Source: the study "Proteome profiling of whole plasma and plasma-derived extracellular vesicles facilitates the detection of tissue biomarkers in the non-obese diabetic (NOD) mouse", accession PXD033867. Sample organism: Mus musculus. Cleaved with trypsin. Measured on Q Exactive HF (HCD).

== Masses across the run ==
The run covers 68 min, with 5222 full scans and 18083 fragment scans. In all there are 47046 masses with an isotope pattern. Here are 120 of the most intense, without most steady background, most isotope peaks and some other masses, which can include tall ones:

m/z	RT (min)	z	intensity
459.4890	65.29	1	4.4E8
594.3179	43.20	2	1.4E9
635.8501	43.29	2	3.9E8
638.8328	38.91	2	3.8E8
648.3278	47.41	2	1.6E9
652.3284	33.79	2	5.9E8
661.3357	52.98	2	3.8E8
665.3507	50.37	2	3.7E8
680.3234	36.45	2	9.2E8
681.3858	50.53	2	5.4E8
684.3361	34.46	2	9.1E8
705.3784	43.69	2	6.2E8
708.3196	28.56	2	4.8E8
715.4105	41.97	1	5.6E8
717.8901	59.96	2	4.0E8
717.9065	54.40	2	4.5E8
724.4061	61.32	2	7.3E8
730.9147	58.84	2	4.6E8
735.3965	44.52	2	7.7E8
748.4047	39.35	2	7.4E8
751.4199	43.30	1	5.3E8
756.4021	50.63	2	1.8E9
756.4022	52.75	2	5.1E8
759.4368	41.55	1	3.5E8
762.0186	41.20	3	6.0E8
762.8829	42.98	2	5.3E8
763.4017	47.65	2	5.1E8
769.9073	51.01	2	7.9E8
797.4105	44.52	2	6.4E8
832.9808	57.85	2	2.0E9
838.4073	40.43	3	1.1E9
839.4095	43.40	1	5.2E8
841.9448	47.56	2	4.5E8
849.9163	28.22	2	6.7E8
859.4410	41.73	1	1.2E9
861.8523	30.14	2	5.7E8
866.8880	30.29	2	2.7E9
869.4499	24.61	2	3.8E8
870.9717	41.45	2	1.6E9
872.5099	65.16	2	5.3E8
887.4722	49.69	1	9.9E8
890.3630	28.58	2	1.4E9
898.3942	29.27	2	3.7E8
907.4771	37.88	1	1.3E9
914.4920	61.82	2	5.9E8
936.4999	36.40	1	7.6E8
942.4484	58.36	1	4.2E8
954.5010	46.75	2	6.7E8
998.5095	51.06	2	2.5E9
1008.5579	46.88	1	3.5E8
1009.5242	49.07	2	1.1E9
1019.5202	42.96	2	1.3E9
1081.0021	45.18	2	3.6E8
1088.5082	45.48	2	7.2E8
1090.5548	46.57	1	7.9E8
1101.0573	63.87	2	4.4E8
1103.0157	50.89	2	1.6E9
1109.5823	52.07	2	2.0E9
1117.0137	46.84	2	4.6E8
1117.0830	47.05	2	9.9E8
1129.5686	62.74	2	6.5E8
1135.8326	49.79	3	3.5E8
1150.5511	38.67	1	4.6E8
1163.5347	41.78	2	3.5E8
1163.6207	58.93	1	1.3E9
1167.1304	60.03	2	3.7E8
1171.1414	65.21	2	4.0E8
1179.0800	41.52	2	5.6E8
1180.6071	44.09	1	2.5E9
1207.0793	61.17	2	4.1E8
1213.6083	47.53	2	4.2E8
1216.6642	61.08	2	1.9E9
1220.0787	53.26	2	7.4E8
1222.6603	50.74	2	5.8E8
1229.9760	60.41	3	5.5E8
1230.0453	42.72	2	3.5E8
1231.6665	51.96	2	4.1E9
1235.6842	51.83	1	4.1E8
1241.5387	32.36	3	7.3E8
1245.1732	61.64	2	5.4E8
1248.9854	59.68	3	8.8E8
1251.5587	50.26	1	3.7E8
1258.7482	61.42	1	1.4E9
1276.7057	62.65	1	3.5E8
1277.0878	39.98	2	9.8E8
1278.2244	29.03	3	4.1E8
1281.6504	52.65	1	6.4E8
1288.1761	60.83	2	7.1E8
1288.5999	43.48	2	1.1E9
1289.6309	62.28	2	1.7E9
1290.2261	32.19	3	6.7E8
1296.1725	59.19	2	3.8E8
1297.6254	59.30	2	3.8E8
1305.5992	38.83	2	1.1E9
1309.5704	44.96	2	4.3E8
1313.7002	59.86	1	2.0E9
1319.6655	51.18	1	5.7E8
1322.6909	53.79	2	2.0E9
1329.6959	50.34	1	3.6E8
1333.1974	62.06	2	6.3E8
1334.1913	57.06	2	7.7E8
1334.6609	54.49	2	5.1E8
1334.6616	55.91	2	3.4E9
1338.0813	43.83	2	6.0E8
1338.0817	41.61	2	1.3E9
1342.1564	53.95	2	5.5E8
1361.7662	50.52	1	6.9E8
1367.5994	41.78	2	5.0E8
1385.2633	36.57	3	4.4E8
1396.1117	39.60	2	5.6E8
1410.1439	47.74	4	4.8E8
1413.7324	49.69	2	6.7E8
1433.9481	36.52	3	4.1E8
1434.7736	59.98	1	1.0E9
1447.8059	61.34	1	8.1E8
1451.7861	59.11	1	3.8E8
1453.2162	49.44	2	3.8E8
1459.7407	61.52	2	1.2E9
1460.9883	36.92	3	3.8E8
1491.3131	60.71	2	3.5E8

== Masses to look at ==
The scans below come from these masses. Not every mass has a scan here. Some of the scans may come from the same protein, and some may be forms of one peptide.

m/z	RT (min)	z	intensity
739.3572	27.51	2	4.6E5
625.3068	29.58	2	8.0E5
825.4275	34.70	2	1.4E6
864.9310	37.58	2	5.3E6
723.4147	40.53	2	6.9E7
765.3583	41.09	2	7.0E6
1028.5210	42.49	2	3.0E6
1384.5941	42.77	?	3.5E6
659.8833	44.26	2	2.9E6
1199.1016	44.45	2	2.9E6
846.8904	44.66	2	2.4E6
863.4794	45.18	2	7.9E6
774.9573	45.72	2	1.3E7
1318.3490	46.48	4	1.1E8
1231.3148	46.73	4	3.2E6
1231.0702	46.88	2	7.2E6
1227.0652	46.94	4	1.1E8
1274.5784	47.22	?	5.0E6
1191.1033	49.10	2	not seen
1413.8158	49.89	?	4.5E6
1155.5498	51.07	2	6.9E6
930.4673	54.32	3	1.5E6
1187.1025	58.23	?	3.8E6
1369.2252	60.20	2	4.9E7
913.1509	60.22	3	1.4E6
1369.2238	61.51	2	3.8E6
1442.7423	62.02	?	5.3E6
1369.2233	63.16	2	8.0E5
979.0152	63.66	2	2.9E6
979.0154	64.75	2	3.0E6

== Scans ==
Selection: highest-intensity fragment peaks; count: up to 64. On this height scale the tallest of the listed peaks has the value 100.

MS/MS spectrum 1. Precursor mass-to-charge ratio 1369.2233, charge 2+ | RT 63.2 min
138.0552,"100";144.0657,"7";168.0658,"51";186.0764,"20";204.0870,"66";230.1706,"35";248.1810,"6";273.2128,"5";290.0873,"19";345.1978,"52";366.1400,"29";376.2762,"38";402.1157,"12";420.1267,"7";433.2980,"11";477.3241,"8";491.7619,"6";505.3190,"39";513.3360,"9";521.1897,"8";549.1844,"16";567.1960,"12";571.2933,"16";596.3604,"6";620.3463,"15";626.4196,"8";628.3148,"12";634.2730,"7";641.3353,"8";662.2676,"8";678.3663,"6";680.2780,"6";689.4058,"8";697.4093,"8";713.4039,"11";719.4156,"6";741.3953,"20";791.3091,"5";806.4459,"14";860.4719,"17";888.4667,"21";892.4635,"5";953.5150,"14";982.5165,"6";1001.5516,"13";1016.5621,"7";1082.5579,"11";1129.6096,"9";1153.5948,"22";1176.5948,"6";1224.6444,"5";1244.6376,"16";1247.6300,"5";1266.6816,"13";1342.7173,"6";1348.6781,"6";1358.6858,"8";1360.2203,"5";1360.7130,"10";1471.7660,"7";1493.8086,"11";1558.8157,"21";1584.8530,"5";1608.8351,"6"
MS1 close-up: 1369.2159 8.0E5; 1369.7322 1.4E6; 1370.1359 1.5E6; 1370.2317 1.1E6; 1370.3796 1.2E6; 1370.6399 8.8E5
Best candidate: [TMT6plex]-DPEGLFLQDNIIAEFSVDEK[TMT6plex]
How sure: confident, 99%
Not ruled out: none
Annotation: 230.1706 intact tag, 345.1978 b1, 376.2762 y1, 505.3190 y2, 571.2933 b3, 620.3463 y3, 628.3148 b4, 713.4039 a5, 719.4156 y4, 741.3953 b5, 806.4459 y5, 860.4719 a6, 888.4667 b6, 953.5150 y6, 1001.5516 b7, 1082.5579 y7, 1129.6096 b8, 1153.5948 y8, 1244.6376 b9, 1266.6816 y9, 1358.6858 b10, 1360.2203 precursor-18^2, 1360.7130 precursor-17^2, 1471.7660 b11, 1493.8086 y11, 1584.8530 b12, 1608.8351 y12

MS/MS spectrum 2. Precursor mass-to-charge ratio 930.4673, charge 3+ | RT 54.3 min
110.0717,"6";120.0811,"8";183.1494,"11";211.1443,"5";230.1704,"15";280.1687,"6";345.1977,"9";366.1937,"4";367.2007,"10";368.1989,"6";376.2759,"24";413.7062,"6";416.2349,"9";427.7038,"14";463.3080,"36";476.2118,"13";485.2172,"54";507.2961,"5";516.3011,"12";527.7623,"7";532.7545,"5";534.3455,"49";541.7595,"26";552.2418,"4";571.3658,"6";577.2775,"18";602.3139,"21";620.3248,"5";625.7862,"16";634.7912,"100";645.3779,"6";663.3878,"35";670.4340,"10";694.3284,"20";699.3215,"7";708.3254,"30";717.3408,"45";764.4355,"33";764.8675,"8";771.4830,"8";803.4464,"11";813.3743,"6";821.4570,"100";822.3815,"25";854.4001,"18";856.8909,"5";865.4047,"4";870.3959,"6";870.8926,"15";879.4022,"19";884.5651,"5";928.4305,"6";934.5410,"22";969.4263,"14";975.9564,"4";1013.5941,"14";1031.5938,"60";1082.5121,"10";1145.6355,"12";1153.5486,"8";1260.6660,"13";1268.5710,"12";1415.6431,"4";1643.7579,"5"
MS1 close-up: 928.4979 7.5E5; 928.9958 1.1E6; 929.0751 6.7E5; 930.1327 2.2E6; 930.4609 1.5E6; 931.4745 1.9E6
Best candidate: [TMT6plex]-DAWN[Deamidated]HDLADFLDNPLGTEASK[TMT6plex] isolated at M+1
How sure: fairly confident, 90%
Not ruled out: none
Annotation: 110.0717 imm(H), 120.0811 imm(F), 183.1494 int. PL-28, 211.1443 int. PL, 230.1704 intact tag, 345.1977 b1, 376.2759 y1, 416.2349 b2, 427.7038 b5^2, 463.3080 y2, 476.2118 b6-18^2, 485.2172 b6^2, 507.2961 y8-18^2, 516.3011 y8^2, 532.7545 b7-18^2, 534.3455 y3, 541.7595 b7^2, 577.2775 b8^2, 602.3139 b3, 625.7862 b9-18^2, 634.7912 b9^2, 645.3779 y4-18, 663.3878 y4, 708.3254 b10^2, 717.3408 b4, 764.4355 y5, 764.8675 b11^2, 803.4464 y6-18, 813.3743 b12-18^2, 821.4570 y6, 822.3815 b12^2, 854.4001 b5, 870.3959 b13-18^2, 870.8926 b13-17^2, 879.4022 b13^2, 934.5410 y7, 969.4263 b6, 975.9564 b15-17^2, 1031.5938 y8, 1082.5121 b7, 1145.6355 y9, 1153.5486 b8, 1260.6660 y10, 1268.5710 b9, 1415.6431 b10, 1643.7579 b12

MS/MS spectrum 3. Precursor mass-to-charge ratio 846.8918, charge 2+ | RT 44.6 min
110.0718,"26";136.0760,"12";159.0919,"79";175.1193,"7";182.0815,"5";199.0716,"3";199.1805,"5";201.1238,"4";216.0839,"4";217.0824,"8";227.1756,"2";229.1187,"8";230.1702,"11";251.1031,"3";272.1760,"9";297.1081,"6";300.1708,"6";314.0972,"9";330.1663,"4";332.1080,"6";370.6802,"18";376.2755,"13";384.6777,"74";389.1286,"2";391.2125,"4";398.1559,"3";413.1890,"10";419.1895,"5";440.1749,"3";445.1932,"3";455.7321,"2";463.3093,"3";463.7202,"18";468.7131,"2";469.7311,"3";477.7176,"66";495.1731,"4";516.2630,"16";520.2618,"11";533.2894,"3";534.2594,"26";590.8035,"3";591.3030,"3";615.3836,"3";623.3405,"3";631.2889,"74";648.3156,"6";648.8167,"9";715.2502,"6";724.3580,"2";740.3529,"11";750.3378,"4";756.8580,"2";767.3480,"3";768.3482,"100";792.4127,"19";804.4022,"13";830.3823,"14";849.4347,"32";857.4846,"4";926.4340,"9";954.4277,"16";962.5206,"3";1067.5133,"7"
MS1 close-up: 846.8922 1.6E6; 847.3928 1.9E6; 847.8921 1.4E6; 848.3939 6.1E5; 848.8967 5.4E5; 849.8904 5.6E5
Best candidate: [TMT6plex]-GNDDHWIIDTDY
How sure: confident, 99%
Not ruled out: none
Annotation: 110.0718 imm(H), 136.0760 imm(Y), 159.0919 imm(W), 182.0815 y1, 199.0716 int. DT-18, 199.1805 int. II-28, 201.1238 int. ID-28, 217.0824 int. DT, 227.1756 int. II, 229.1187 int. ID, 230.1702 intact tag, 272.1760 int. WI-28, 297.1081 y2, 300.1708 int. WI, 314.0972 int. DTD-18, 330.1663 int. IDT, 332.1080 int. DTD, 398.1559 y3, 445.1932 int. IDTD, 468.7131 b6-18^2, 477.7176 b6^2, 495.1731 y4-18, 516.2630 b3, 534.2594 b7^2, 590.8035 b8^2, 591.3030 b8^2 M+1, 631.2889 b4, 648.3156 b9^2, 648.8167 b9^2 M+1, 740.3529 a5, 750.3378 b5-18, 768.3482 b5, 926.4340 a6, 954.4277 b6, 1067.5133 b7

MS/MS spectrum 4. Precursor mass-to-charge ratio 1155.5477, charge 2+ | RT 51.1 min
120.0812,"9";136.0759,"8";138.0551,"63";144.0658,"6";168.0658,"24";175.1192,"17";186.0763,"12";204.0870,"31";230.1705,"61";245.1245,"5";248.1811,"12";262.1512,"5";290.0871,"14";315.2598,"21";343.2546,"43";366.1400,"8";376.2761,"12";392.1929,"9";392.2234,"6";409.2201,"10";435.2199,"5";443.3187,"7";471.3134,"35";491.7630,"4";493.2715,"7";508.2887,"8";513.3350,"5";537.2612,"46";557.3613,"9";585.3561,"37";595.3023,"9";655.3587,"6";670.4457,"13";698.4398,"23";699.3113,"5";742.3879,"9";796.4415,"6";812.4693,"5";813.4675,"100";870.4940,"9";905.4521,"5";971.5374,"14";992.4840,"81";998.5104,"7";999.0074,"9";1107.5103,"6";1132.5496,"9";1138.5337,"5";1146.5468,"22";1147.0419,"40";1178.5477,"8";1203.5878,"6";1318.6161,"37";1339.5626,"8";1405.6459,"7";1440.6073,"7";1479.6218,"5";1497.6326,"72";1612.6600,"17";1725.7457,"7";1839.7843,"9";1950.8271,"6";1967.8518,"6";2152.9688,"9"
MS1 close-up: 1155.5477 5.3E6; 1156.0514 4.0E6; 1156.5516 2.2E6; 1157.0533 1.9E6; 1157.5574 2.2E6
Best candidate: no confident match

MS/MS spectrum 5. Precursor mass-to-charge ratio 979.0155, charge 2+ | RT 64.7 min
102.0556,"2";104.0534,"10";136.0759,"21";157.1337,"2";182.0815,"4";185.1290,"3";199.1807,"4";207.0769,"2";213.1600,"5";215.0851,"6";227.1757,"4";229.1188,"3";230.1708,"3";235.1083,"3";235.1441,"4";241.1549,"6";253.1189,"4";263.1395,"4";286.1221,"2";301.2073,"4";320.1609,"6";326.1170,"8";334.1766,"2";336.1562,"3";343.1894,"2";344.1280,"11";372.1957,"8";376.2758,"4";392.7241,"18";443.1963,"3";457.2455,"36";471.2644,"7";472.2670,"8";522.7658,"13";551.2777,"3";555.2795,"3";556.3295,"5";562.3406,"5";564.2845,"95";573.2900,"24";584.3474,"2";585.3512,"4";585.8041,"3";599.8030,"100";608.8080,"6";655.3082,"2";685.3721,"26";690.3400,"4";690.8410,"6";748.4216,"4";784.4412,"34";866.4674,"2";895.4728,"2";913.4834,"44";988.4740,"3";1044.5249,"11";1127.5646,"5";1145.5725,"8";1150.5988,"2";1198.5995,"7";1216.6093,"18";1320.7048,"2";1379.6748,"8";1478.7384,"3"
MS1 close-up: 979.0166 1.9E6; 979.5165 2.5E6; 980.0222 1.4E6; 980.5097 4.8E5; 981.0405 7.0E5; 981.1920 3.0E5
Best candidate: [TMT6plex]-APSAEVEMTAYVLLAY
How sure: confident, 99%
Not ruled out: none
Annotation: 102.0556 imm(E), 104.0534 imm(M), 136.0759 imm(Y), 182.0815 y1, 230.1708 intact tag, 235.1083 y2-18, 253.1189 y2, 301.2073 b1, 334.1766 int. AYV, 336.1562 int. TAY, 556.3295 b4, 685.3721 b5, 784.4412 b6, 895.4728 b7-18, 913.4834 b7, 1044.5249 b8, 1127.5646 b9-18, 1145.5725 b9, 1198.5995 b10-18, 1216.6093 b10, 1379.6748 b11, 1478.7384 b12

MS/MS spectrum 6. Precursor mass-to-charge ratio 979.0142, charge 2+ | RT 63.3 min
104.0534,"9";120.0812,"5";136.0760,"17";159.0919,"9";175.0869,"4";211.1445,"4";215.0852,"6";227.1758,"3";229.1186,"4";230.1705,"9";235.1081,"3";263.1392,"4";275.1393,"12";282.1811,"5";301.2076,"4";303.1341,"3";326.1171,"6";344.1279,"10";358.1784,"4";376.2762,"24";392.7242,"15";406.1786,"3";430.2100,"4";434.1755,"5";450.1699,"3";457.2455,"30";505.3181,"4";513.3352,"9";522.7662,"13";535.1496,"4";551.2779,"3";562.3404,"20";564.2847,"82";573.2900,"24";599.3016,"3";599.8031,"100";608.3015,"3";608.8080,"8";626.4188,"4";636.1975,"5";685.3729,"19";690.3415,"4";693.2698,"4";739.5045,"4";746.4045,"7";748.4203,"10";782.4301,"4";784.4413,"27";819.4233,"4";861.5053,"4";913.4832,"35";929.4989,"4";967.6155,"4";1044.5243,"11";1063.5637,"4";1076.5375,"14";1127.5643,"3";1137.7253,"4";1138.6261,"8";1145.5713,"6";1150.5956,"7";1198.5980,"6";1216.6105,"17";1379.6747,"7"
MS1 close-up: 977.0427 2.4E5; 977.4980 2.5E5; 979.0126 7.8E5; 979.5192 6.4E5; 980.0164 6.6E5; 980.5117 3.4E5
Same precursor as scan 5. Shared peaks include that scan's b1, b5, b6, b7, b8, b9, b10 and b11.
Best candidate: [TMT6plex]-APSAEVEMTAYVLLAY
How sure: confident, 99%
Not ruled out: none
Annotation: 104.0534 imm(M), 136.0760 imm(Y), 230.1705 intact tag, 235.1081 y2-18, 301.2076 b1, 685.3729 b5, 784.4413 b6, 913.4832 b7, 1044.5243 b8, 1127.5643 b9-18, 1145.5713 b9, 1198.5980 b10-18, 1216.6105 b10, 1379.6747 b11

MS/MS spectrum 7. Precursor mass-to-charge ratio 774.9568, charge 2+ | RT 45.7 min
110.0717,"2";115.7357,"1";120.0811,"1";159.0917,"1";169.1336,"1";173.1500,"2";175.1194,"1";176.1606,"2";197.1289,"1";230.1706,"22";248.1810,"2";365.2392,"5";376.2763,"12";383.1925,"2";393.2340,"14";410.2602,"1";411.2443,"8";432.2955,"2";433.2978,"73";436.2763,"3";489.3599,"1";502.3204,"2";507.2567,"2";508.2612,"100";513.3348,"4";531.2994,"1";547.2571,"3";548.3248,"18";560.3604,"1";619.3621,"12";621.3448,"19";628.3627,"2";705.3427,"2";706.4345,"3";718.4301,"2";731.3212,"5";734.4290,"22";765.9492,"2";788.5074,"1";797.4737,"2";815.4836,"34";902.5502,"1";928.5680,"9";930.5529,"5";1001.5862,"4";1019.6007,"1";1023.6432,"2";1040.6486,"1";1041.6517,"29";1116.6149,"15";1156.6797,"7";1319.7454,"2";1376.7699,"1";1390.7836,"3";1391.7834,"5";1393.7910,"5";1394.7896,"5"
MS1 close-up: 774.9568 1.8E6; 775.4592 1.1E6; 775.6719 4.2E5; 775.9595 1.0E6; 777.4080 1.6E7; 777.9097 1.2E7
Best candidate: [TMT6plex]-YN[Deamidated]ILPVADGK[TMT6plex]
How sure: confident, 99%
Not ruled out: none
Annotation: 169.1336 int. PV-28, 197.1289 int. PV, 230.1706 intact tag, 365.2392 a1, 376.2763 y1, 383.1925 int. PVAD, 393.2340 b1, 433.2978 y2, 508.2612 b2, 531.2994 y3-17, 548.3248 y3, 619.3621 y4, 621.3448 b3, 706.4345 a4, 718.4301 y5, 734.4290 b4, 765.9492 precursor-18^2, 797.4737 y6-18, 815.4836 y6, 902.5502 a6, 928.5680 y7, 930.5529 b6, 1001.5862 b7, 1023.6432 y8-18, 1041.6517 y8, 1116.6149 b8, 1156.6797 y9

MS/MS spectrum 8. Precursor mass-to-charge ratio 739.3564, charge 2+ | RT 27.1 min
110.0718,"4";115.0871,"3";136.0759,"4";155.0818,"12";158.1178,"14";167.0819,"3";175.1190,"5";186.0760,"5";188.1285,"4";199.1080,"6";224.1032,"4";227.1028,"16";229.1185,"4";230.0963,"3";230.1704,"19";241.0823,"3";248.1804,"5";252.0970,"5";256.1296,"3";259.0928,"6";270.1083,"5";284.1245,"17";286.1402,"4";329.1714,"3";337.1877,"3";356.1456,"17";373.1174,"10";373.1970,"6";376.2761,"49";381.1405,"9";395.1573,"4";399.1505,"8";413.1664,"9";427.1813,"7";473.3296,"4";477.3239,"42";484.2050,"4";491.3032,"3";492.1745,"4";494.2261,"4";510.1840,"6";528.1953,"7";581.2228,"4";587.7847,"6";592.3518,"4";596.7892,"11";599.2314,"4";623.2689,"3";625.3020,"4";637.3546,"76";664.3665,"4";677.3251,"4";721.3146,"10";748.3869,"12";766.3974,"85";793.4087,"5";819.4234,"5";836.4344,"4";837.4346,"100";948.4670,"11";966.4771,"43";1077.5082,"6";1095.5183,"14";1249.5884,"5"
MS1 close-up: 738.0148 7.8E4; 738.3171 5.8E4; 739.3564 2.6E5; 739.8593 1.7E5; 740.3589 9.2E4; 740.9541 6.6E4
Best candidate: LDGPEEAEC[Carbamidomethyl]TK[TMT6plex]
How sure: confident, 99%
Not ruled out: none
Annotation: 155.0818 int. GP, 199.1080 int. PE-28, 227.1028 int. PE, 229.1185 b2, 230.1704 intact tag, 241.0823 int. EE-18, 259.0928 int. EE, 270.1083 int. DGP, 284.1245 int. GPE, 286.1402 b3, 356.1456 int. PEE, 376.2761 y1, 399.1505 int. DGPE, 413.1664 int. GPEE, 427.1813 int. PEEA, 477.3239 y2, 494.2261 b5-18, 587.7847 y8-18^2, 596.7892 y8^2, 623.2689 b6-18, 625.3020 y9^2, 637.3546 y3, 748.3869 y4-18, 766.3974 y4, 819.4234 y5-18, 837.4346 y5, 948.4670 y6-18, 966.4771 y6, 1077.5082 y7-18, 1095.5183 y7, 1249.5884 y9

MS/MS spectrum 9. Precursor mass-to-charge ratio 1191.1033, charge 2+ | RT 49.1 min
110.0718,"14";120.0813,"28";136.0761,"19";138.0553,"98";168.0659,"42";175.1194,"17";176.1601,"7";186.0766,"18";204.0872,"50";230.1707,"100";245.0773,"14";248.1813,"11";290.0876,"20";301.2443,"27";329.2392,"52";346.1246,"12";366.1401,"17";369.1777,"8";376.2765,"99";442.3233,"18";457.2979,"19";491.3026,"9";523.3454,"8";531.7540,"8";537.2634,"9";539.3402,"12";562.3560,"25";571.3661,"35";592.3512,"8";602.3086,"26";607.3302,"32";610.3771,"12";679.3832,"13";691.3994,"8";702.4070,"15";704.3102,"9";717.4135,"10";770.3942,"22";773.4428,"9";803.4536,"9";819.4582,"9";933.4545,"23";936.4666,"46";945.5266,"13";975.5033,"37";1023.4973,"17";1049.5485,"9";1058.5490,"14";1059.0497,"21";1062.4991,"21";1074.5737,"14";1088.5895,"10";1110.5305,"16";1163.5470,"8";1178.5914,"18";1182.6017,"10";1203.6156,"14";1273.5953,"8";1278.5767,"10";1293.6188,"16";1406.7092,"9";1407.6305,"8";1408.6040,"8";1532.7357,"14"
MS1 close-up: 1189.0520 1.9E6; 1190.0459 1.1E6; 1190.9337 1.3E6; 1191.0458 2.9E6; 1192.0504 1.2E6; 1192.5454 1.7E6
Best candidate: [TMT6plex]-VLEMTGDIDETEQEWK[TMT6plex]
How sure: confident, 99%
Not ruled out: none
Annotation: 230.1707 intact tag, 301.2443 a1, 329.2392 b1, 346.1246 int. DET, 376.2765 y1, 442.3233 b2, 562.3560 y2, 571.3661 b3, 691.3994 y3, 702.4070 b4, 803.4536 b5, 819.4582 y4, 975.5033 b7, 1049.5485 y6, 1088.5895 b8, 1178.5914 y7, 1203.6156 b9, 1293.6188 y8, 1406.7092 y9

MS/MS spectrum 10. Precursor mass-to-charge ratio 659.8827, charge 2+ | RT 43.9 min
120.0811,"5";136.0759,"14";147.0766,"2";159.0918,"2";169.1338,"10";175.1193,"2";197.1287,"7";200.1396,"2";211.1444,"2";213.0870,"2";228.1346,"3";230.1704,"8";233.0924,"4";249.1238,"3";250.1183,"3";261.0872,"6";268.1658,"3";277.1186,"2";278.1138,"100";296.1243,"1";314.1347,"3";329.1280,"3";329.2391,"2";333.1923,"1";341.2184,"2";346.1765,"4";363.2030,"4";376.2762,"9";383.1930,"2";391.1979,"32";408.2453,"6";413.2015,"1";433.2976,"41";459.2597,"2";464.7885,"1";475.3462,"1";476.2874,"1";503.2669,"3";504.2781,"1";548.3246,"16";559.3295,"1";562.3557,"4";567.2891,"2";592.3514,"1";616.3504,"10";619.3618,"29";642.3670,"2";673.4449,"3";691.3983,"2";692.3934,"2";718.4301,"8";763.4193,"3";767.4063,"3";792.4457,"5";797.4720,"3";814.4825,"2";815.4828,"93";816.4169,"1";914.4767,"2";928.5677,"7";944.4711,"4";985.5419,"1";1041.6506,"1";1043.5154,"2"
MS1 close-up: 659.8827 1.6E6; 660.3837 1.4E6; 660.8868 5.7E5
Relative to scan 7, the neutral mass is about 230.15 Da lighter. Recurring here: that scan's y1, y2, y3, y4, y5, y6, y7 and y8. Moved by the same mass: that scan's b2 to 278.1138, b3 to 391.1979, b4 to 504.2781.
Best candidate: YNILPVADGK[TMT6plex]
How sure: confident, 99%
Not ruled out: none
Annotation: 136.0759 imm(Y), 169.1338 int. PV-28, 197.1287 int. PV, 200.1396 int. NI-28, 211.1444 int. LP, 228.1346 int. NI, 230.1704 intact tag, 250.1183 a2, 261.0872 b2-17, 268.1658 int. PVA, 278.1138 b2, 341.2184 int. NIL, 363.2030 a3, 376.2762 y1, 383.1930 int. PVAD, 391.1979 b3, 408.2453 y6^2, 433.2976 y2, 464.7885 y7^2, 476.2874 a4, 504.2781 b4, 548.3246 y3, 619.3618 y4, 718.4301 y5, 797.4720 y6-18, 815.4828 y6, 928.5677 y7, 1041.6506 y8

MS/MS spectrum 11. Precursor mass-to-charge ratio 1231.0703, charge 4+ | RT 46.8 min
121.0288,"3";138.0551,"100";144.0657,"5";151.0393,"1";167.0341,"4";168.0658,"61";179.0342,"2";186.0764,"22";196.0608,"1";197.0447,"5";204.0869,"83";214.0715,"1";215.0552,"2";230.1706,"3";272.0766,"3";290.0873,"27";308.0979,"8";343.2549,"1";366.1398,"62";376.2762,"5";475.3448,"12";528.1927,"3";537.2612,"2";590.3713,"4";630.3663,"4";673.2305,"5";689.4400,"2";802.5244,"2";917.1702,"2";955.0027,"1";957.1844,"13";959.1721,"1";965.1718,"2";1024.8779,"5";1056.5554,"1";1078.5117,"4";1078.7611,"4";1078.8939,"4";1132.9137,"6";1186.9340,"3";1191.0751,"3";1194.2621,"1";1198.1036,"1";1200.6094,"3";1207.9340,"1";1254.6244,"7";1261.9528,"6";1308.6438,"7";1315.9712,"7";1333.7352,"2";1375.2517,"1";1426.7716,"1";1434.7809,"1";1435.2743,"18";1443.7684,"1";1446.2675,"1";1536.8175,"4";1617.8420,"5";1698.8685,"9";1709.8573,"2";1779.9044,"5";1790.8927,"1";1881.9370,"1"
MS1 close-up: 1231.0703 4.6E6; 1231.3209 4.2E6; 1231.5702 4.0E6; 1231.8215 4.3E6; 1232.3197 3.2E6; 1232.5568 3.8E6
Best candidate: [TMT6plex]-IN[Glycan:HexNAc4Hex7NeuGc1]VSYTGERPSSNMVIVDVK[TMT6plex] isolated at M+1
How sure: fairly confident, 90%
Not ruled out: none
Annotation: 138.0551 HexNAc fragment oxonium, 144.0657 HexNAc fragment oxonium, 168.0658 HexNAc-2H2O oxonium, 186.0764 HexNAc-H2O oxonium, 204.0869 HexNAc oxonium, 230.1706 intact tag, 290.0873 NeuGc-H2O oxonium, 308.0979 NeuGc oxonium, 343.2549 b1, 366.1398 HexHexNAc oxonium, 376.2762 y1, 475.3448 y2, 528.1927 Hex2HexNAc oxonium, 590.3713 y3, 689.4400 y4, 802.5244 y5, 957.1844 Y1^3, 1024.8779 Y2^3, 1078.8939 Y3^3, 1132.9137 Y4^3, 1186.9340 Y5^3, 1333.7352 Y0^2, 1435.2743 Y1^2, 1536.8175 Y2^2, 1617.8420 Y3^2, 1698.8685 Y4^2, 1779.9044 Y5^2

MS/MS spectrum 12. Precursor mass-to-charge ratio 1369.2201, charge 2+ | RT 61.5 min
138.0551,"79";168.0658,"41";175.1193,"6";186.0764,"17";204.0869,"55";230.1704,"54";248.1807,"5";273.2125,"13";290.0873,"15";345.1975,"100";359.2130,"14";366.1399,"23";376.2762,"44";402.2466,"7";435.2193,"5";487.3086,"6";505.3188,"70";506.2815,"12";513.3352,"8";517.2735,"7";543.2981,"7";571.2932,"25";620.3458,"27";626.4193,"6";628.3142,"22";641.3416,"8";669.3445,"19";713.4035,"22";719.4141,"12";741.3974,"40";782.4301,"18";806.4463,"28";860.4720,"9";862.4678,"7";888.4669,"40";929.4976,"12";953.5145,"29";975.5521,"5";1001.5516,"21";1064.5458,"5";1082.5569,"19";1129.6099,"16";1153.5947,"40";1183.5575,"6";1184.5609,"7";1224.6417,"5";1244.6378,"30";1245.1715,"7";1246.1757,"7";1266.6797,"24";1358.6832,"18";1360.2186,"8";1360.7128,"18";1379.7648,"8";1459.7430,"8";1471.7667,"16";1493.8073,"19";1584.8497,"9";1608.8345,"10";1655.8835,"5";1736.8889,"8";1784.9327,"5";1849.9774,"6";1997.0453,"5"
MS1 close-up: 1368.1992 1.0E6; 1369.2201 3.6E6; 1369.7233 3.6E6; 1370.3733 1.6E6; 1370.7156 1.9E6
Same precursor as scan 1, but 2 min earlier. Shared peaks include that scan's y4, y5, y6, y7, y8, y9, y11 and y12.
Best candidate: [TMT6plex]-DPEGLFLQDNIIAEFSVDEK[TMT6plex]
How sure: confident, 99%
Not ruled out: none
Annotation: 230.1704 intact tag, 345.1975 b1, 376.2762 y1, 487.3086 y2-18, 505.3188 y2, 543.2981 a3, 571.2932 b3, 620.3458 y3, 628.3142 b4, 713.4035 a5, 719.4141 y4, 741.3974 b5, 806.4463 y5, 860.4720 a6, 888.4669 b6, 953.5145 y6, 1001.5516 b7, 1064.5458 y7-18, 1082.5569 y7, 1129.6099 b8, 1153.5947 y8, 1244.6378 b9, 1266.6797 y9, 1358.6832 b10, 1360.2186 precursor-18^2, 1360.7128 precursor-17^2, 1379.7648 y10, 1471.7667 b11, 1493.8073 y11, 1584.8497 b12, 1608.8345 y12, 1655.8835 b13, 1736.8889 y13, 1784.9327 b14, 1849.9774 y14, 1997.0453 y15

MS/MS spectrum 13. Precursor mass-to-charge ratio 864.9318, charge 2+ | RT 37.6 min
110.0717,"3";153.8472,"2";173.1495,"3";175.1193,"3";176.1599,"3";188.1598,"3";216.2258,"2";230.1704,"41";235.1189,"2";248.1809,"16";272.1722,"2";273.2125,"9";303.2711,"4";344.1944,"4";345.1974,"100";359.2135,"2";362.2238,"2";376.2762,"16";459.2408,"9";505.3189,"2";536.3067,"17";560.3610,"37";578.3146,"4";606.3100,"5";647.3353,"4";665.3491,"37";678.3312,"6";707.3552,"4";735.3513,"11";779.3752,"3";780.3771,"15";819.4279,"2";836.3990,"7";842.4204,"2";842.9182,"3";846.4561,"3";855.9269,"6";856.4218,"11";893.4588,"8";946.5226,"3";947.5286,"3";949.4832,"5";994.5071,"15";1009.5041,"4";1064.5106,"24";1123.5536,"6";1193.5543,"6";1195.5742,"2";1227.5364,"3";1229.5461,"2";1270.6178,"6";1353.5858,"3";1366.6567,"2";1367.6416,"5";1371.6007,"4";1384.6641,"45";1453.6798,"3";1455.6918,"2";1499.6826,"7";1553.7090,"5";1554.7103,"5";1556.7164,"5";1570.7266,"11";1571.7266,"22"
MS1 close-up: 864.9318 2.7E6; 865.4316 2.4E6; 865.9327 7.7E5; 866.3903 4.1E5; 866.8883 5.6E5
Best candidate: [TMT6plex]-N[Deamidated]NFETLDEC[Carbamidomethyl]K[TMT6plex]
How sure: confident, 99%
Not ruled out: none
Annotation: 230.1704 intact tag, 345.1974 b1, 376.2762 y1, 459.2408 b2, 536.3067 y2, 578.3146 a3, 606.3100 b3, 647.3353 y3-18, 665.3491 y3, 707.3552 a4, 735.3513 b4, 780.3771 y4, 836.3990 b5, 855.9269 precursor-18^2, 856.4218 precursor-17^2, 893.4588 y5, 949.4832 b6, 994.5071 y6, 1064.5106 b7, 1123.5536 y7, 1193.5543 b8, 1270.6178 y8, 1353.5858 b9, 1366.6567 y9-18, 1367.6416 y9-17, 1384.6641 y9

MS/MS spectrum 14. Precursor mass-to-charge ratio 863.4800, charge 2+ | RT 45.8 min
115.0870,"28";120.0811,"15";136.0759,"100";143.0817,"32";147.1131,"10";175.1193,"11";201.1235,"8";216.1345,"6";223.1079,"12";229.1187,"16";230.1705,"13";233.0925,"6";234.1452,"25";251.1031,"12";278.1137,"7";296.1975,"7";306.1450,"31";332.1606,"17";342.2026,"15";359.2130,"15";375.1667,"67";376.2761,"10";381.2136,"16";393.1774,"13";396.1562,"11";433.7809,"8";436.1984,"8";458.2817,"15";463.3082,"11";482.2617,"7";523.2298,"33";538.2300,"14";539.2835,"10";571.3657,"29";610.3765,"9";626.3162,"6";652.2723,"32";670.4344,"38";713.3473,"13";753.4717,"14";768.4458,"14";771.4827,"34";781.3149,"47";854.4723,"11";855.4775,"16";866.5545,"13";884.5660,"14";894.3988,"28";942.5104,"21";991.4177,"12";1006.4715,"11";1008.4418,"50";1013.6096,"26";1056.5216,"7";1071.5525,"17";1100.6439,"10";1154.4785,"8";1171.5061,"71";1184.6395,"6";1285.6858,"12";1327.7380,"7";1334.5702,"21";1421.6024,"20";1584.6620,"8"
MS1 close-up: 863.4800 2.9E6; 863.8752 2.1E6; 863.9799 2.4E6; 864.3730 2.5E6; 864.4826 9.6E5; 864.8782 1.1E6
Best candidate: EVLVTIESSGTFSK[TMT6plex]
How sure: fairly confident, 90%
Not ruled out: none
Annotation: 120.0811 imm(F), 201.1235 a2, 229.1187 b2, 230.1705 intact tag, 342.2026 b3, 376.2761 y1, 463.3082 y2, 610.3765 y3, 768.4458 y5, 854.4723 precursor-18^2, 855.4775 y6, 942.5104 y7, 1071.5525 y8, 1184.6395 y9, 1285.6858 y10

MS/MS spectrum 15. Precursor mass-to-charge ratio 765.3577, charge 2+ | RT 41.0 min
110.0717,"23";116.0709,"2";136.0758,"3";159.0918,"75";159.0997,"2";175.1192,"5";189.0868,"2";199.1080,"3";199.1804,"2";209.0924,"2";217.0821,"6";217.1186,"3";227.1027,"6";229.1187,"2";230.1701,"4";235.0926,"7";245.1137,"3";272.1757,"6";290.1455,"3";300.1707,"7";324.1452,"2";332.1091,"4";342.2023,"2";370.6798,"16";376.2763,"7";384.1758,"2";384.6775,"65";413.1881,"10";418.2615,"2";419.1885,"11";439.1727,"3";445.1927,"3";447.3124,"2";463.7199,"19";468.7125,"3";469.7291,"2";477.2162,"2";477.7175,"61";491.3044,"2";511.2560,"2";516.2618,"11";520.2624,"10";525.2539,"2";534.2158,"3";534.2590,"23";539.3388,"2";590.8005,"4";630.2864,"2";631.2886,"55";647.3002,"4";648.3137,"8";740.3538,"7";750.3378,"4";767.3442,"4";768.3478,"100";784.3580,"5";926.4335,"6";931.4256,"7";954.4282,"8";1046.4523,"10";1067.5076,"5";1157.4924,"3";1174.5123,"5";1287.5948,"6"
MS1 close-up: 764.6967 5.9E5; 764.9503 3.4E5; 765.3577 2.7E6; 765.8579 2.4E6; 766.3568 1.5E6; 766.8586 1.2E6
Compared with scan 3, this peptide measures about 163.07 Da lighter. The peaks in common include that scan's b4, b5, b6, b6^2, b7, b7^2, b8^2 and b9^2. Shifted by that mass: that scan's y3 to 235.0926 (y2 here).
Best candidate: [TMT6plex]-GNDDHWIIDTD
How sure: confident, 99%
Not ruled out: none
Annotation: 110.0717 imm(H), 159.0918 imm(W), 217.0821 y2-18, 229.1187 int. ID, 230.1701 intact tag, 235.0926 y2, 272.1757 int. WI-28, 300.1707 int. WI, 324.1452 int. HW, 332.1091 y3-18, 342.2023 int. IID, 384.6775 b5^2, 439.1727 int. DHW, 445.1927 y4-18, 468.7125 b6-18^2, 477.7175 b6^2, 516.2618 b3, 525.2539 b7-18^2, 534.2590 b7^2, 590.8005 b8^2, 631.2886 b4, 648.3137 b9^2, 740.3538 a5, 750.3378 b5-18, 768.3478 b5, 926.4335 a6, 954.4282 b6, 1067.5076 b7

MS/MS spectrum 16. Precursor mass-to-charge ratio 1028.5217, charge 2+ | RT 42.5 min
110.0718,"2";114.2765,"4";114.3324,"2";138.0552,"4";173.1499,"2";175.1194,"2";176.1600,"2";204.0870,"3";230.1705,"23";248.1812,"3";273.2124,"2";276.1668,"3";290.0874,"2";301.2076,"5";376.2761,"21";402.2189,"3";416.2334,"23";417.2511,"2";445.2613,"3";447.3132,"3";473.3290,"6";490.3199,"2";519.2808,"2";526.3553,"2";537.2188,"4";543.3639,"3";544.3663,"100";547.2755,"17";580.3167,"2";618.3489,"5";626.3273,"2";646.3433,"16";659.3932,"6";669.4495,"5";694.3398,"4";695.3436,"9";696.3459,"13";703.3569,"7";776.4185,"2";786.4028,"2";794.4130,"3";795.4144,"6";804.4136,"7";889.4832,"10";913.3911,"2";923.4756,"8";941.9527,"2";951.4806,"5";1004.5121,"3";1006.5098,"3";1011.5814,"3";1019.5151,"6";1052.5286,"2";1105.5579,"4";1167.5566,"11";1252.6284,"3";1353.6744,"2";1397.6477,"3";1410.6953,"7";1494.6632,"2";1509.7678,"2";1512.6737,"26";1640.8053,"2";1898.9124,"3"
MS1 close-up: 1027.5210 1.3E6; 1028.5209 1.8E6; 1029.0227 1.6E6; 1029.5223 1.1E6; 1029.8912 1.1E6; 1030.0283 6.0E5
Best candidate: [TMT6plex]-ADMVGTFTDTEDPAK[TMT6plex]
How sure: confident, 99%
Not ruled out: none
Annotation: 230.1705 intact tag, 273.2124 a1, 301.2076 b1, 376.2761 y1, 416.2334 b2, 447.3132 y2, 519.2808 a3, 526.3553 y3-18, 544.3663 y3, 547.2755 b3, 618.3489 a4, 646.3433 b4, 659.3932 y4, 776.4185 a6, 786.4028 b6-18, 804.4136 b6, 889.4832 y6, 951.4806 b7, 1004.5121 y7, 1019.5151 precursor-18^2, 1052.5286 b8, 1105.5579 y8, 1167.5566 b9, 1252.6284 y9, 1353.6744 y10, 1397.6477 b11, 1410.6953 y11, 1494.6632 b12-18, 1509.7678 y12, 1512.6737 b12, 1640.8053 y13

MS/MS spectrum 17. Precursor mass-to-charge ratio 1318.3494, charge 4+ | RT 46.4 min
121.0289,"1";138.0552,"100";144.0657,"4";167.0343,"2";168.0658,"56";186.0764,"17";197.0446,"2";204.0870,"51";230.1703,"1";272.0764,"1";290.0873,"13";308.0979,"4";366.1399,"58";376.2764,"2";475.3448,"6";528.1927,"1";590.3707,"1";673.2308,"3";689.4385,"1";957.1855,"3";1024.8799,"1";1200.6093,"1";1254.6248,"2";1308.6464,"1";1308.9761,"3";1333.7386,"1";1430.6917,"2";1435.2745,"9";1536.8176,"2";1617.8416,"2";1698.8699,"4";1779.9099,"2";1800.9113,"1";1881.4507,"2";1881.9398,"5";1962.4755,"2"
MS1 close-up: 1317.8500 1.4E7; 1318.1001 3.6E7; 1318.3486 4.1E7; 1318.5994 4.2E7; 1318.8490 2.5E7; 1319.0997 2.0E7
Best candidate: [TMT6plex]-IN[Glycan:HexNAc5Hex6NeuGc2]VSYTGERPSSNMVIVDVK[TMT6plex] isolated at M+2
How sure: fairly confident, 90%
Not ruled out: none
Annotation: 138.0552 HexNAc fragment oxonium, 144.0657 HexNAc fragment oxonium, 168.0658 HexNAc-2H2O oxonium, 186.0764 HexNAc-H2O oxonium, 204.0870 HexNAc oxonium, 230.1703 intact tag, 290.0873 NeuGc-H2O oxonium, 308.0979 NeuGc oxonium, 366.1399 HexHexNAc oxonium, 376.2764 y1, 475.3448 y2, 528.1927 Hex2HexNAc oxonium, 590.3707 y3, 689.4385 y4, 957.1855 Y1^3, 1024.8799 Y2^3, 1333.7386 Y0^2, 1435.2745 Y1^2, 1536.8176 Y2^2, 1617.8416 Y3^2, 1698.8699 Y4^2, 1779.9099 Y5^2

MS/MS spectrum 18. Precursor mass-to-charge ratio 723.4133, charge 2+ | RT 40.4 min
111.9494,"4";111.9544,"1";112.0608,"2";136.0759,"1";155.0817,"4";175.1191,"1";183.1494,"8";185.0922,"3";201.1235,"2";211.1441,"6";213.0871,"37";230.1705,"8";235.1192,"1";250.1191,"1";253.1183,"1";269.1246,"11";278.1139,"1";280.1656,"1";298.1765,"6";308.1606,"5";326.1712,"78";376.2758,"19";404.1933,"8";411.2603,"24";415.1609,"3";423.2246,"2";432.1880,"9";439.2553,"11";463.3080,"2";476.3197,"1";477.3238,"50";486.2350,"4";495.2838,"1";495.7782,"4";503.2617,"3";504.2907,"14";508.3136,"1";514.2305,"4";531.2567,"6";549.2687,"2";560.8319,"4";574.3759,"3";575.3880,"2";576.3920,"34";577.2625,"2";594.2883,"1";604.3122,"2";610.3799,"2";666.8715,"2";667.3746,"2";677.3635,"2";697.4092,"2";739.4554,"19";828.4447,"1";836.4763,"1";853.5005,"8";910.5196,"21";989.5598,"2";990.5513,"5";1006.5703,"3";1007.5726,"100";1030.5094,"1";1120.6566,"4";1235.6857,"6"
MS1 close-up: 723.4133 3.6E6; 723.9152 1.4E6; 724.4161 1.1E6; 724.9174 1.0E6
Best candidate: LPDLPGNYVTK[TMT6plex]
How sure: confident, 99%
Not ruled out: none
Annotation: 136.0759 imm(Y), 155.0817 int. PG, 183.1494 a2, 185.0922 int. PD-28, 201.1235 int. VT, 211.1441 b2, 213.0871 int. PD, 230.1705 intact tag, 250.1191 int. NY-28, 269.1246 int. PGN, 278.1139 int. NY, 298.1765 a3, 308.1606 b3-18, 326.1712 b3, 376.2758 y1, 411.2603 a4, 423.2246 int. PDLP, 432.1880 int. PGNY, 439.2553 b4, 477.3238 y2, 495.2838 y7-18^2, 495.7782 y7-17^2, 504.2907 y7^2, 531.2567 int. PGNYV, 560.8319 y8^2, 576.3920 y3, 594.2883 int. PDLPGN, 666.8715 y10^2, 667.3746 y10^2 M+1, 739.4554 y4, 836.4763 y5-17, 853.5005 y5, 910.5196 y6, 989.5598 y7-18, 990.5513 y7-17, 1007.5726 y7, 1120.6566 y8, 1235.6857 y9

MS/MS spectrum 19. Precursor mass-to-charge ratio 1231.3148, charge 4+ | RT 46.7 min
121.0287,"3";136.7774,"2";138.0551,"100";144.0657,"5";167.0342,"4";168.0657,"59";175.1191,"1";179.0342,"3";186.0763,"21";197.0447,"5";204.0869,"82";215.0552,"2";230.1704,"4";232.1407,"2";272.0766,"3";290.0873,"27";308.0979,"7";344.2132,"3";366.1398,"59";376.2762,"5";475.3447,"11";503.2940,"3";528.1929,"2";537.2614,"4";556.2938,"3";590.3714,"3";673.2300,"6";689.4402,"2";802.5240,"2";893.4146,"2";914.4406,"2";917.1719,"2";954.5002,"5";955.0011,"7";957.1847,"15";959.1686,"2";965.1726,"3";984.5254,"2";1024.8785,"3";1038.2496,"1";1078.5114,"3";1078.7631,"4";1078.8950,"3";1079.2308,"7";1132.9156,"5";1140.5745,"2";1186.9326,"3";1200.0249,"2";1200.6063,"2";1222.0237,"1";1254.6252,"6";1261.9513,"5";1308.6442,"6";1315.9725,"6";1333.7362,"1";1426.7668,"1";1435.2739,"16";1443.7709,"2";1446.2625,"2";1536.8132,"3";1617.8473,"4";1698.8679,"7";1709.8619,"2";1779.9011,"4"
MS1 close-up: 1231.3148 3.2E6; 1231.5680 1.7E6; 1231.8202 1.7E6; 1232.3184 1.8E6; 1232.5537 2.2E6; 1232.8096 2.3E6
Best candidate: [TMT6plex]-IN[Glycan:HexNAc4Hex7NeuGc1]VSYTGERPSSNMVIVDVK[TMT6plex] isolated at M+2
How sure: fairly confident, 90%
Not ruled out: none
Annotation: 138.0551 HexNAc fragment oxonium, 144.0657 HexNAc fragment oxonium, 168.0657 HexNAc-2H2O oxonium, 186.0763 HexNAc-H2O oxonium, 204.0869 HexNAc oxonium, 230.1704 intact tag, 290.0873 NeuGc-H2O oxonium, 308.0979 NeuGc oxonium, 366.1398 HexHexNAc oxonium, 376.2762 y1, 475.3447 y2, 528.1929 Hex2HexNAc oxonium, 590.3714 y3, 689.4402 y4, 802.5240 y5, 957.1847 Y1^3, 1024.8785 Y2^3, 1078.8950 Y3^3, 1079.2308 Y3^3 M+1, 1132.9156 Y4^3, 1186.9326 Y5^3, 1333.7362 Y0^2, 1435.2739 Y1^2, 1536.8132 Y2^2, 1617.8473 Y3^2, 1698.8679 Y4^2, 1779.9011 Y5^2

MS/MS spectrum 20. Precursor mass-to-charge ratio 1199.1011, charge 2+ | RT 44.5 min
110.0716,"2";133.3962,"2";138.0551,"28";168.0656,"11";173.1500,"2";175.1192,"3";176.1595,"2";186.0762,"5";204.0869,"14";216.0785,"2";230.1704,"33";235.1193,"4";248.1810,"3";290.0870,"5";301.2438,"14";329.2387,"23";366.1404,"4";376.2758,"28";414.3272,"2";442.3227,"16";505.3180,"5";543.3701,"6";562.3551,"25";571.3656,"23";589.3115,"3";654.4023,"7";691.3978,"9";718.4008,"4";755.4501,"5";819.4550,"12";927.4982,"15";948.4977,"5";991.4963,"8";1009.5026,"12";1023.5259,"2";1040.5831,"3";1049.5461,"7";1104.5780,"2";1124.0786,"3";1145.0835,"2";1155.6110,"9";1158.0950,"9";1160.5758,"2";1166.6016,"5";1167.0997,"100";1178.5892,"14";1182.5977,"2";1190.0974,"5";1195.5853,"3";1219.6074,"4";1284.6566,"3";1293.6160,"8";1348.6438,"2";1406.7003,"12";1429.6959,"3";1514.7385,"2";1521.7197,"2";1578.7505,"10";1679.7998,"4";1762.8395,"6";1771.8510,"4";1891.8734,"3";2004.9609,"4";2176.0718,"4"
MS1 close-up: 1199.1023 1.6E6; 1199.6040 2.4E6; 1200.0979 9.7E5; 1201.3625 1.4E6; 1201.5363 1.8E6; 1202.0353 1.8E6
Relative to scan 9, this peptide measures about 16.00 Da heavier. The peaks in common include scan 9's b3, y1, y2, y3, y6, y7, y8 and y9. Moved by the same mass: scan 9's b4 to 718.4008, b5 to 819.4550, b7 to 991.4963, b8 to 1104.5780, b9 to 1219.6074.
Best candidate: [TMT6plex]-VLEM[Oxidation]TGDIDETEQEWK[TMT6plex]
How sure: confident, 99%
Not ruled out: none
Annotation: 230.1704 intact tag, 301.2438 a1, 329.2387 b1, 376.2758 y1, 414.3272 a2, 442.3227 b2, 543.3701 a3, 562.3551 y2, 571.3656 b3, 654.4023 b4-64, 691.3978 y3, 718.4008 b4, 755.4501 b5-64, 819.4550 b5, 927.4982 b7-64, 948.4977 y5, 991.4963 b7, 1040.5831 b8-64, 1049.5461 y6, 1104.5780 b8, 1155.6110 b9-64, 1160.5758 y7-18, 1167.0997 precursor-64^2, 1178.5892 y7, 1190.0974 precursor-18^2, 1219.6074 b9, 1284.6566 b10-64, 1293.6160 y8, 1348.6438 b10, 1406.7003 y9, 1514.7385 b12-64, 1521.7197 y10, 1578.7505 b12, 1679.7998 y12, 1762.8395 y13-64, 1771.8510 b14-64, 1891.8734 y14-64, 2004.9609 y15-64

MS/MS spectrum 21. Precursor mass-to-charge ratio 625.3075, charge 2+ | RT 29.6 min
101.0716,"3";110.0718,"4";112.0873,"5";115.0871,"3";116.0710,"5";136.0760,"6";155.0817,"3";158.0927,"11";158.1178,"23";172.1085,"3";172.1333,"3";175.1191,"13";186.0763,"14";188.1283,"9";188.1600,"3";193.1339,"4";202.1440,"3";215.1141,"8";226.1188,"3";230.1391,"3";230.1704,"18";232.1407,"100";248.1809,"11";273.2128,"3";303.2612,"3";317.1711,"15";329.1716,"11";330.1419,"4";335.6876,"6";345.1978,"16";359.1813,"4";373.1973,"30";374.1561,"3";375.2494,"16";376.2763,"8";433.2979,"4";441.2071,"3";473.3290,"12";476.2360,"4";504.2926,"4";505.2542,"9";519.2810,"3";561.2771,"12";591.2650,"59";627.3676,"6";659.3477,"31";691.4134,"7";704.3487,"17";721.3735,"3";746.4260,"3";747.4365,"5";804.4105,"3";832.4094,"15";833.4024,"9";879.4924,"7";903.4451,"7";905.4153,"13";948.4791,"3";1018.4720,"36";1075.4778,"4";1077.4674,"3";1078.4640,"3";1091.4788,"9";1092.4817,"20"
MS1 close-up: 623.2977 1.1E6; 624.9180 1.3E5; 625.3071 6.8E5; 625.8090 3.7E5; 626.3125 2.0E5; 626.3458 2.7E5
Best candidate: [TMT6plex]-DMDLQADGR
How sure: confident, 99%
Not ruled out: none
Annotation: 101.0716 imm(Q), 112.0873 imm(R-17), 158.0927 y1-17, 175.1191 y1, 215.1141 y2-17, 230.1704 intact tag, 232.1407 y2, 330.1419 y3-17, 345.1978 b1, 476.2360 b2, 591.2650 b3, 659.3477 y6, 704.3487 b4, 804.4105 a5, 832.4094 b5, 903.4451 b6, 905.4153 y8, 1018.4720 b7

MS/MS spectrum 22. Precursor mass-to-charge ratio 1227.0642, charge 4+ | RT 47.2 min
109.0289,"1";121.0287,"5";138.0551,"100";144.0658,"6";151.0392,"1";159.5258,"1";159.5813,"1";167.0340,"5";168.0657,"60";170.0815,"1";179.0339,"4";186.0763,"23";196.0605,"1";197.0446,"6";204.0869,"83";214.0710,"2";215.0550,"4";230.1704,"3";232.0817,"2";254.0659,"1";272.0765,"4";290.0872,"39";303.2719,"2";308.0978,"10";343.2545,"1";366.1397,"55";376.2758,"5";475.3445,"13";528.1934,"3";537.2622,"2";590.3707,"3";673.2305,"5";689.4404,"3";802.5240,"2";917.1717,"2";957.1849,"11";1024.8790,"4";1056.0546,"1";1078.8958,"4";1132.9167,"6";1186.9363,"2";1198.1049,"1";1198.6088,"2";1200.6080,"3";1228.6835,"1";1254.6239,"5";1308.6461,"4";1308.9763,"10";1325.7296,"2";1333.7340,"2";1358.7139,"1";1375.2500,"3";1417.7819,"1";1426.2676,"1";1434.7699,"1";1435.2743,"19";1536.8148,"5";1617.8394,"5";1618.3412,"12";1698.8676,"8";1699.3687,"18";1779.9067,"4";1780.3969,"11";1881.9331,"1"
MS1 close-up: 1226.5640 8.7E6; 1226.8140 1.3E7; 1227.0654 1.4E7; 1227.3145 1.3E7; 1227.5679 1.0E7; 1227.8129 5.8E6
Best candidate: [TMT6plex]-IN[Glycan:HexNAc4Hex5NeuGc2]VSYTGERPSSNMVIVDVK[TMT6plex] isolated at M+2
How sure: fairly confident, 90%
Not ruled out: none
Annotation: 138.0551 HexNAc fragment oxonium, 144.0658 HexNAc fragment oxonium, 168.0657 HexNAc-2H2O oxonium, 186.0763 HexNAc-H2O oxonium, 204.0869 HexNAc oxonium, 230.1704 intact tag, 290.0872 NeuGc-H2O oxonium, 308.0978 NeuGc oxonium, 343.2545 b1, 366.1397 HexHexNAc oxonium, 376.2758 y1, 475.3445 y2, 528.1934 Hex2HexNAc oxonium, 590.3707 y3, 689.4404 y4, 802.5240 y5, 957.1849 Y1^3, 1024.8790 Y2^3, 1056.0546 y17^2, 1078.8958 Y3^3, 1132.9167 Y4^3, 1186.9363 Y5^3, 1333.7340 Y0^2, 1417.7819 y11, 1435.2743 Y1^2, 1536.8148 Y2^2, 1698.8676 Y4^2, 1699.3687 Y4^2 M+1, 1779.9067 Y5^2, 1780.3969 Y5^2 M+1

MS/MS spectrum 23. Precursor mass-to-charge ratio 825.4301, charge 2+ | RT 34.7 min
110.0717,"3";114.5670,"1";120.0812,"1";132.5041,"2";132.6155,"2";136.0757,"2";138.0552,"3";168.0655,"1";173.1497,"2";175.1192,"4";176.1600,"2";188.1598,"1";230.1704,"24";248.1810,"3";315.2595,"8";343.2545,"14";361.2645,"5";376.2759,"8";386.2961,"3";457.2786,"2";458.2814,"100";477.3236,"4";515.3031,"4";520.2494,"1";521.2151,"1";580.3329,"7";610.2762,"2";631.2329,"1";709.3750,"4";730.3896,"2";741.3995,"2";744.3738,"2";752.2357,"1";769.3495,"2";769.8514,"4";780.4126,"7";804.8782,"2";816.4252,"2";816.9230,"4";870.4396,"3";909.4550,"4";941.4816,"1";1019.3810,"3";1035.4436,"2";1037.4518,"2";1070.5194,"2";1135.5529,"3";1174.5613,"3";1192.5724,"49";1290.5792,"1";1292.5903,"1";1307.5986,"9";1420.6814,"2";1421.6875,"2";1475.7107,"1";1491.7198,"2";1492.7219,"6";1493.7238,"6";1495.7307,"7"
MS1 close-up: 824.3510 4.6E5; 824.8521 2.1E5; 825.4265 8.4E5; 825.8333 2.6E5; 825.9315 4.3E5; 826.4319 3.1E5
Compared with scan 8, the neutral mass is about 172.15 Da heavier. Recurring here: that scan's y1 and y2. Moved by the same mass: that scan's b3 to 458.2814 (b2 here).
Best candidate: [TMT6plex]-LDGPEEAECTK[TMT6plex]
How sure: confident, 99%
Not ruled out: none
Annotation: 230.1704 intact tag, 315.2595 a1, 343.2545 b1, 376.2759 y1, 458.2814 b2, 477.3236 y2, 515.3031 b3, 580.3329 y3, 709.3750 y4, 741.3995 b5, 780.4126 y5, 816.4252 precursor-18^2, 816.9230 precursor-18^2 M+1, 870.4396 b6, 909.4550 y6, 941.4816 b7, 1070.5194 b8, 1135.5529 y8, 1174.5613 y9-18, 1192.5724 y9, 1290.5792 y10-17, 1307.5986 y10

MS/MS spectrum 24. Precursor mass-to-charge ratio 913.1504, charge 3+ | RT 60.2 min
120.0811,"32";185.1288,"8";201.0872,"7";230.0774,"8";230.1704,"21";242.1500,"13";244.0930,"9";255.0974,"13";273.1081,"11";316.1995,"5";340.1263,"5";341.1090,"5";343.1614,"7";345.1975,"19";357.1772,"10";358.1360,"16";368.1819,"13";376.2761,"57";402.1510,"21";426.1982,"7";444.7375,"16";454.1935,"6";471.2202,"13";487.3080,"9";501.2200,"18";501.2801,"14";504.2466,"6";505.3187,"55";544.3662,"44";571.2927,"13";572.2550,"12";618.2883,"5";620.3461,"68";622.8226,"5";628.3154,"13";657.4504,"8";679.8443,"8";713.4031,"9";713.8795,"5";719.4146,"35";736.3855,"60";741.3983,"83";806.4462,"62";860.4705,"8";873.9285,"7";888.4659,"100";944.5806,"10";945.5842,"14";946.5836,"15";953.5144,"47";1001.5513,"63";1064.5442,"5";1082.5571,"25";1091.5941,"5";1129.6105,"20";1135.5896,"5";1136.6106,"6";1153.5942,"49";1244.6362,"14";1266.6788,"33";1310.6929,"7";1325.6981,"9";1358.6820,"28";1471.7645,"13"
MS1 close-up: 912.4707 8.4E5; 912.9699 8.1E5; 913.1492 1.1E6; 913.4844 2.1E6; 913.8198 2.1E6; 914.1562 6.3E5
The same neutral mass as scan 1, at another charge, but 3 min earlier. The peaks in common include scan 1's y2, y3, y4, y5, y6, y7, y8 and y9.
Best candidate: [TMT6plex]-DPEGLFLQDNIIAEFSVDEK[TMT6plex]
How sure: confident, 99%
Not ruled out: none
Annotation: 120.0811 imm(F), 185.1288 int. IA, 201.0872 int. AE, 230.0774 int. DN, 230.1704 intact tag, 242.1500 int. LQ, 244.0930 int. QD, 343.1614 int. DNI, 345.1975 b1, 357.1772 int. LQD, 358.1360 int. QDN, 376.2761 y1, 471.2202 int. LQDN, 487.3080 y2-18, 504.2466 int. FLQD, 505.3187 y2, 571.2927 b3, 620.3461 y3, 628.3154 b4, 713.4031 a5, 719.4146 y4, 741.3983 b5, 806.4462 y5, 860.4705 a6, 888.4659 b6, 953.5144 y6, 1001.5513 b7, 1064.5442 y7-18, 1082.5571 y7, 1129.6105 b8, 1135.5896 y8-18, 1153.5942 y8, 1244.6362 b9, 1266.6788 y9, 1358.6820 b10, 1471.7645 b11

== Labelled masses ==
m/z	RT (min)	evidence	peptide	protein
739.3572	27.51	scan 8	LDGPEEAEC[Carbamidomethyl]TK[TMT6plex]	Apoh
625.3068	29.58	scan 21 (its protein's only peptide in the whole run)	[TMT6plex]-DMDLQADGR	Thbd (rests on one peptide)
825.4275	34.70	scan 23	[TMT6plex]-LDGPEEAECTK[TMT6plex]	Apoh
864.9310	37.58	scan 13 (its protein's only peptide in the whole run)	[TMT6plex]-N[Deamidated]NFETLDEC[Carbamidomethyl]K[TMT6plex]	Tfpi (rests on one peptide)
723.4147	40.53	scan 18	LPDLPGNYVTK[TMT6plex]	Pzp
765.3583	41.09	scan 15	[TMT6plex]-GNDDHWIIDTD	Rbp4
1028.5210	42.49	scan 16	[TMT6plex]-ADMVGTFTDTEDPAK[TMT6plex]	Rbp4
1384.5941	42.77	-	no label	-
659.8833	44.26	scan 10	YNILPVADGK[TMT6plex]	Pzp
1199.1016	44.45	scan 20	[TMT6plex]-VLEM[Oxidation]TGDIDETEQEWK[TMT6plex]	Bche
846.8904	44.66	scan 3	[TMT6plex]-GNDDHWIIDTDY	Rbp4
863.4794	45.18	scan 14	EVLVTIESSGTFSK[TMT6plex]	Pzp
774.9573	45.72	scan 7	[TMT6plex]-YN[Deamidated]ILPVADGK[TMT6plex]	Pzp
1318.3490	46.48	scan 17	[TMT6plex]-IN[Glycan:HexNAc5Hex6NeuGc2]VSYTGERPSSNMVIVDVK[TMT6plex] isolated at M+2	Pzp
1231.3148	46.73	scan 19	[TMT6plex]-IN[Glycan:HexNAc4Hex7NeuGc1]VSYTGERPSSNMVIVDVK[TMT6plex] isolated at M+2	Pzp
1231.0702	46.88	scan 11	[TMT6plex]-IN[Glycan:HexNAc4Hex7NeuGc1]VSYTGERPSSNMVIVDVK[TMT6plex] isolated at M+1	Pzp
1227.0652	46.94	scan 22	[TMT6plex]-IN[Glycan:HexNAc4Hex5NeuGc2]VSYTGERPSSNMVIVDVK[TMT6plex] isolated at M+2	Pzp
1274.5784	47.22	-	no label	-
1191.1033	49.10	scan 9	[TMT6plex]-VLEMTGDIDETEQEWK[TMT6plex]	Bche
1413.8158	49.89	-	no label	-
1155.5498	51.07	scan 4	no label	-
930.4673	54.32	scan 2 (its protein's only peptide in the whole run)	[TMT6plex]-DAWN[Deamidated]HDLADFLDNPLGTEASK[TMT6plex] isolated at M+1	Ptprg (rests on one peptide)
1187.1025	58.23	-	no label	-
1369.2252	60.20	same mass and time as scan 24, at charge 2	[TMT6plex]-DPEGLFLQDNIIAEFSVDEK[TMT6plex]	Rbp4
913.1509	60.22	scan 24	[TMT6plex]-DPEGLFLQDNIIAEFSVDEK[TMT6plex]	Rbp4
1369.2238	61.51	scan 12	[TMT6plex]-DPEGLFLQDNIIAEFSVDEK[TMT6plex]	Rbp4
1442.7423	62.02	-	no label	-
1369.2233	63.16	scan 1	[TMT6plex]-DPEGLFLQDNIIAEFSVDEK[TMT6plex]	Rbp4
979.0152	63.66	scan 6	[TMT6plex]-APSAEVEMTAYVLLAY	Pzp (or a close relative)
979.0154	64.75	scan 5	[TMT6plex]-APSAEVEMTAYVLLAY	Pzp (or a close relative)

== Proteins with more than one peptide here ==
- Scans 1, 3, 12, 15, 16 and 24: 4 peptides of Retinol-binding protein 4 (Rbp4, Q00724). These scans cover residues 49-68, 89-103 and 118-129 of its 201 residues.
- Scans 5, 6, 7, 10, 11, 14, 17, 18, 19 and 22: 5 peptides of Pregnancy zone protein (Pzp, Q61838). These scans cover residues 1214-1229, 1293-1306, 1323-1333, 1348-1357 and 1384-1403 of its 1495 residues. 1 of the peptides could also come from a close relative.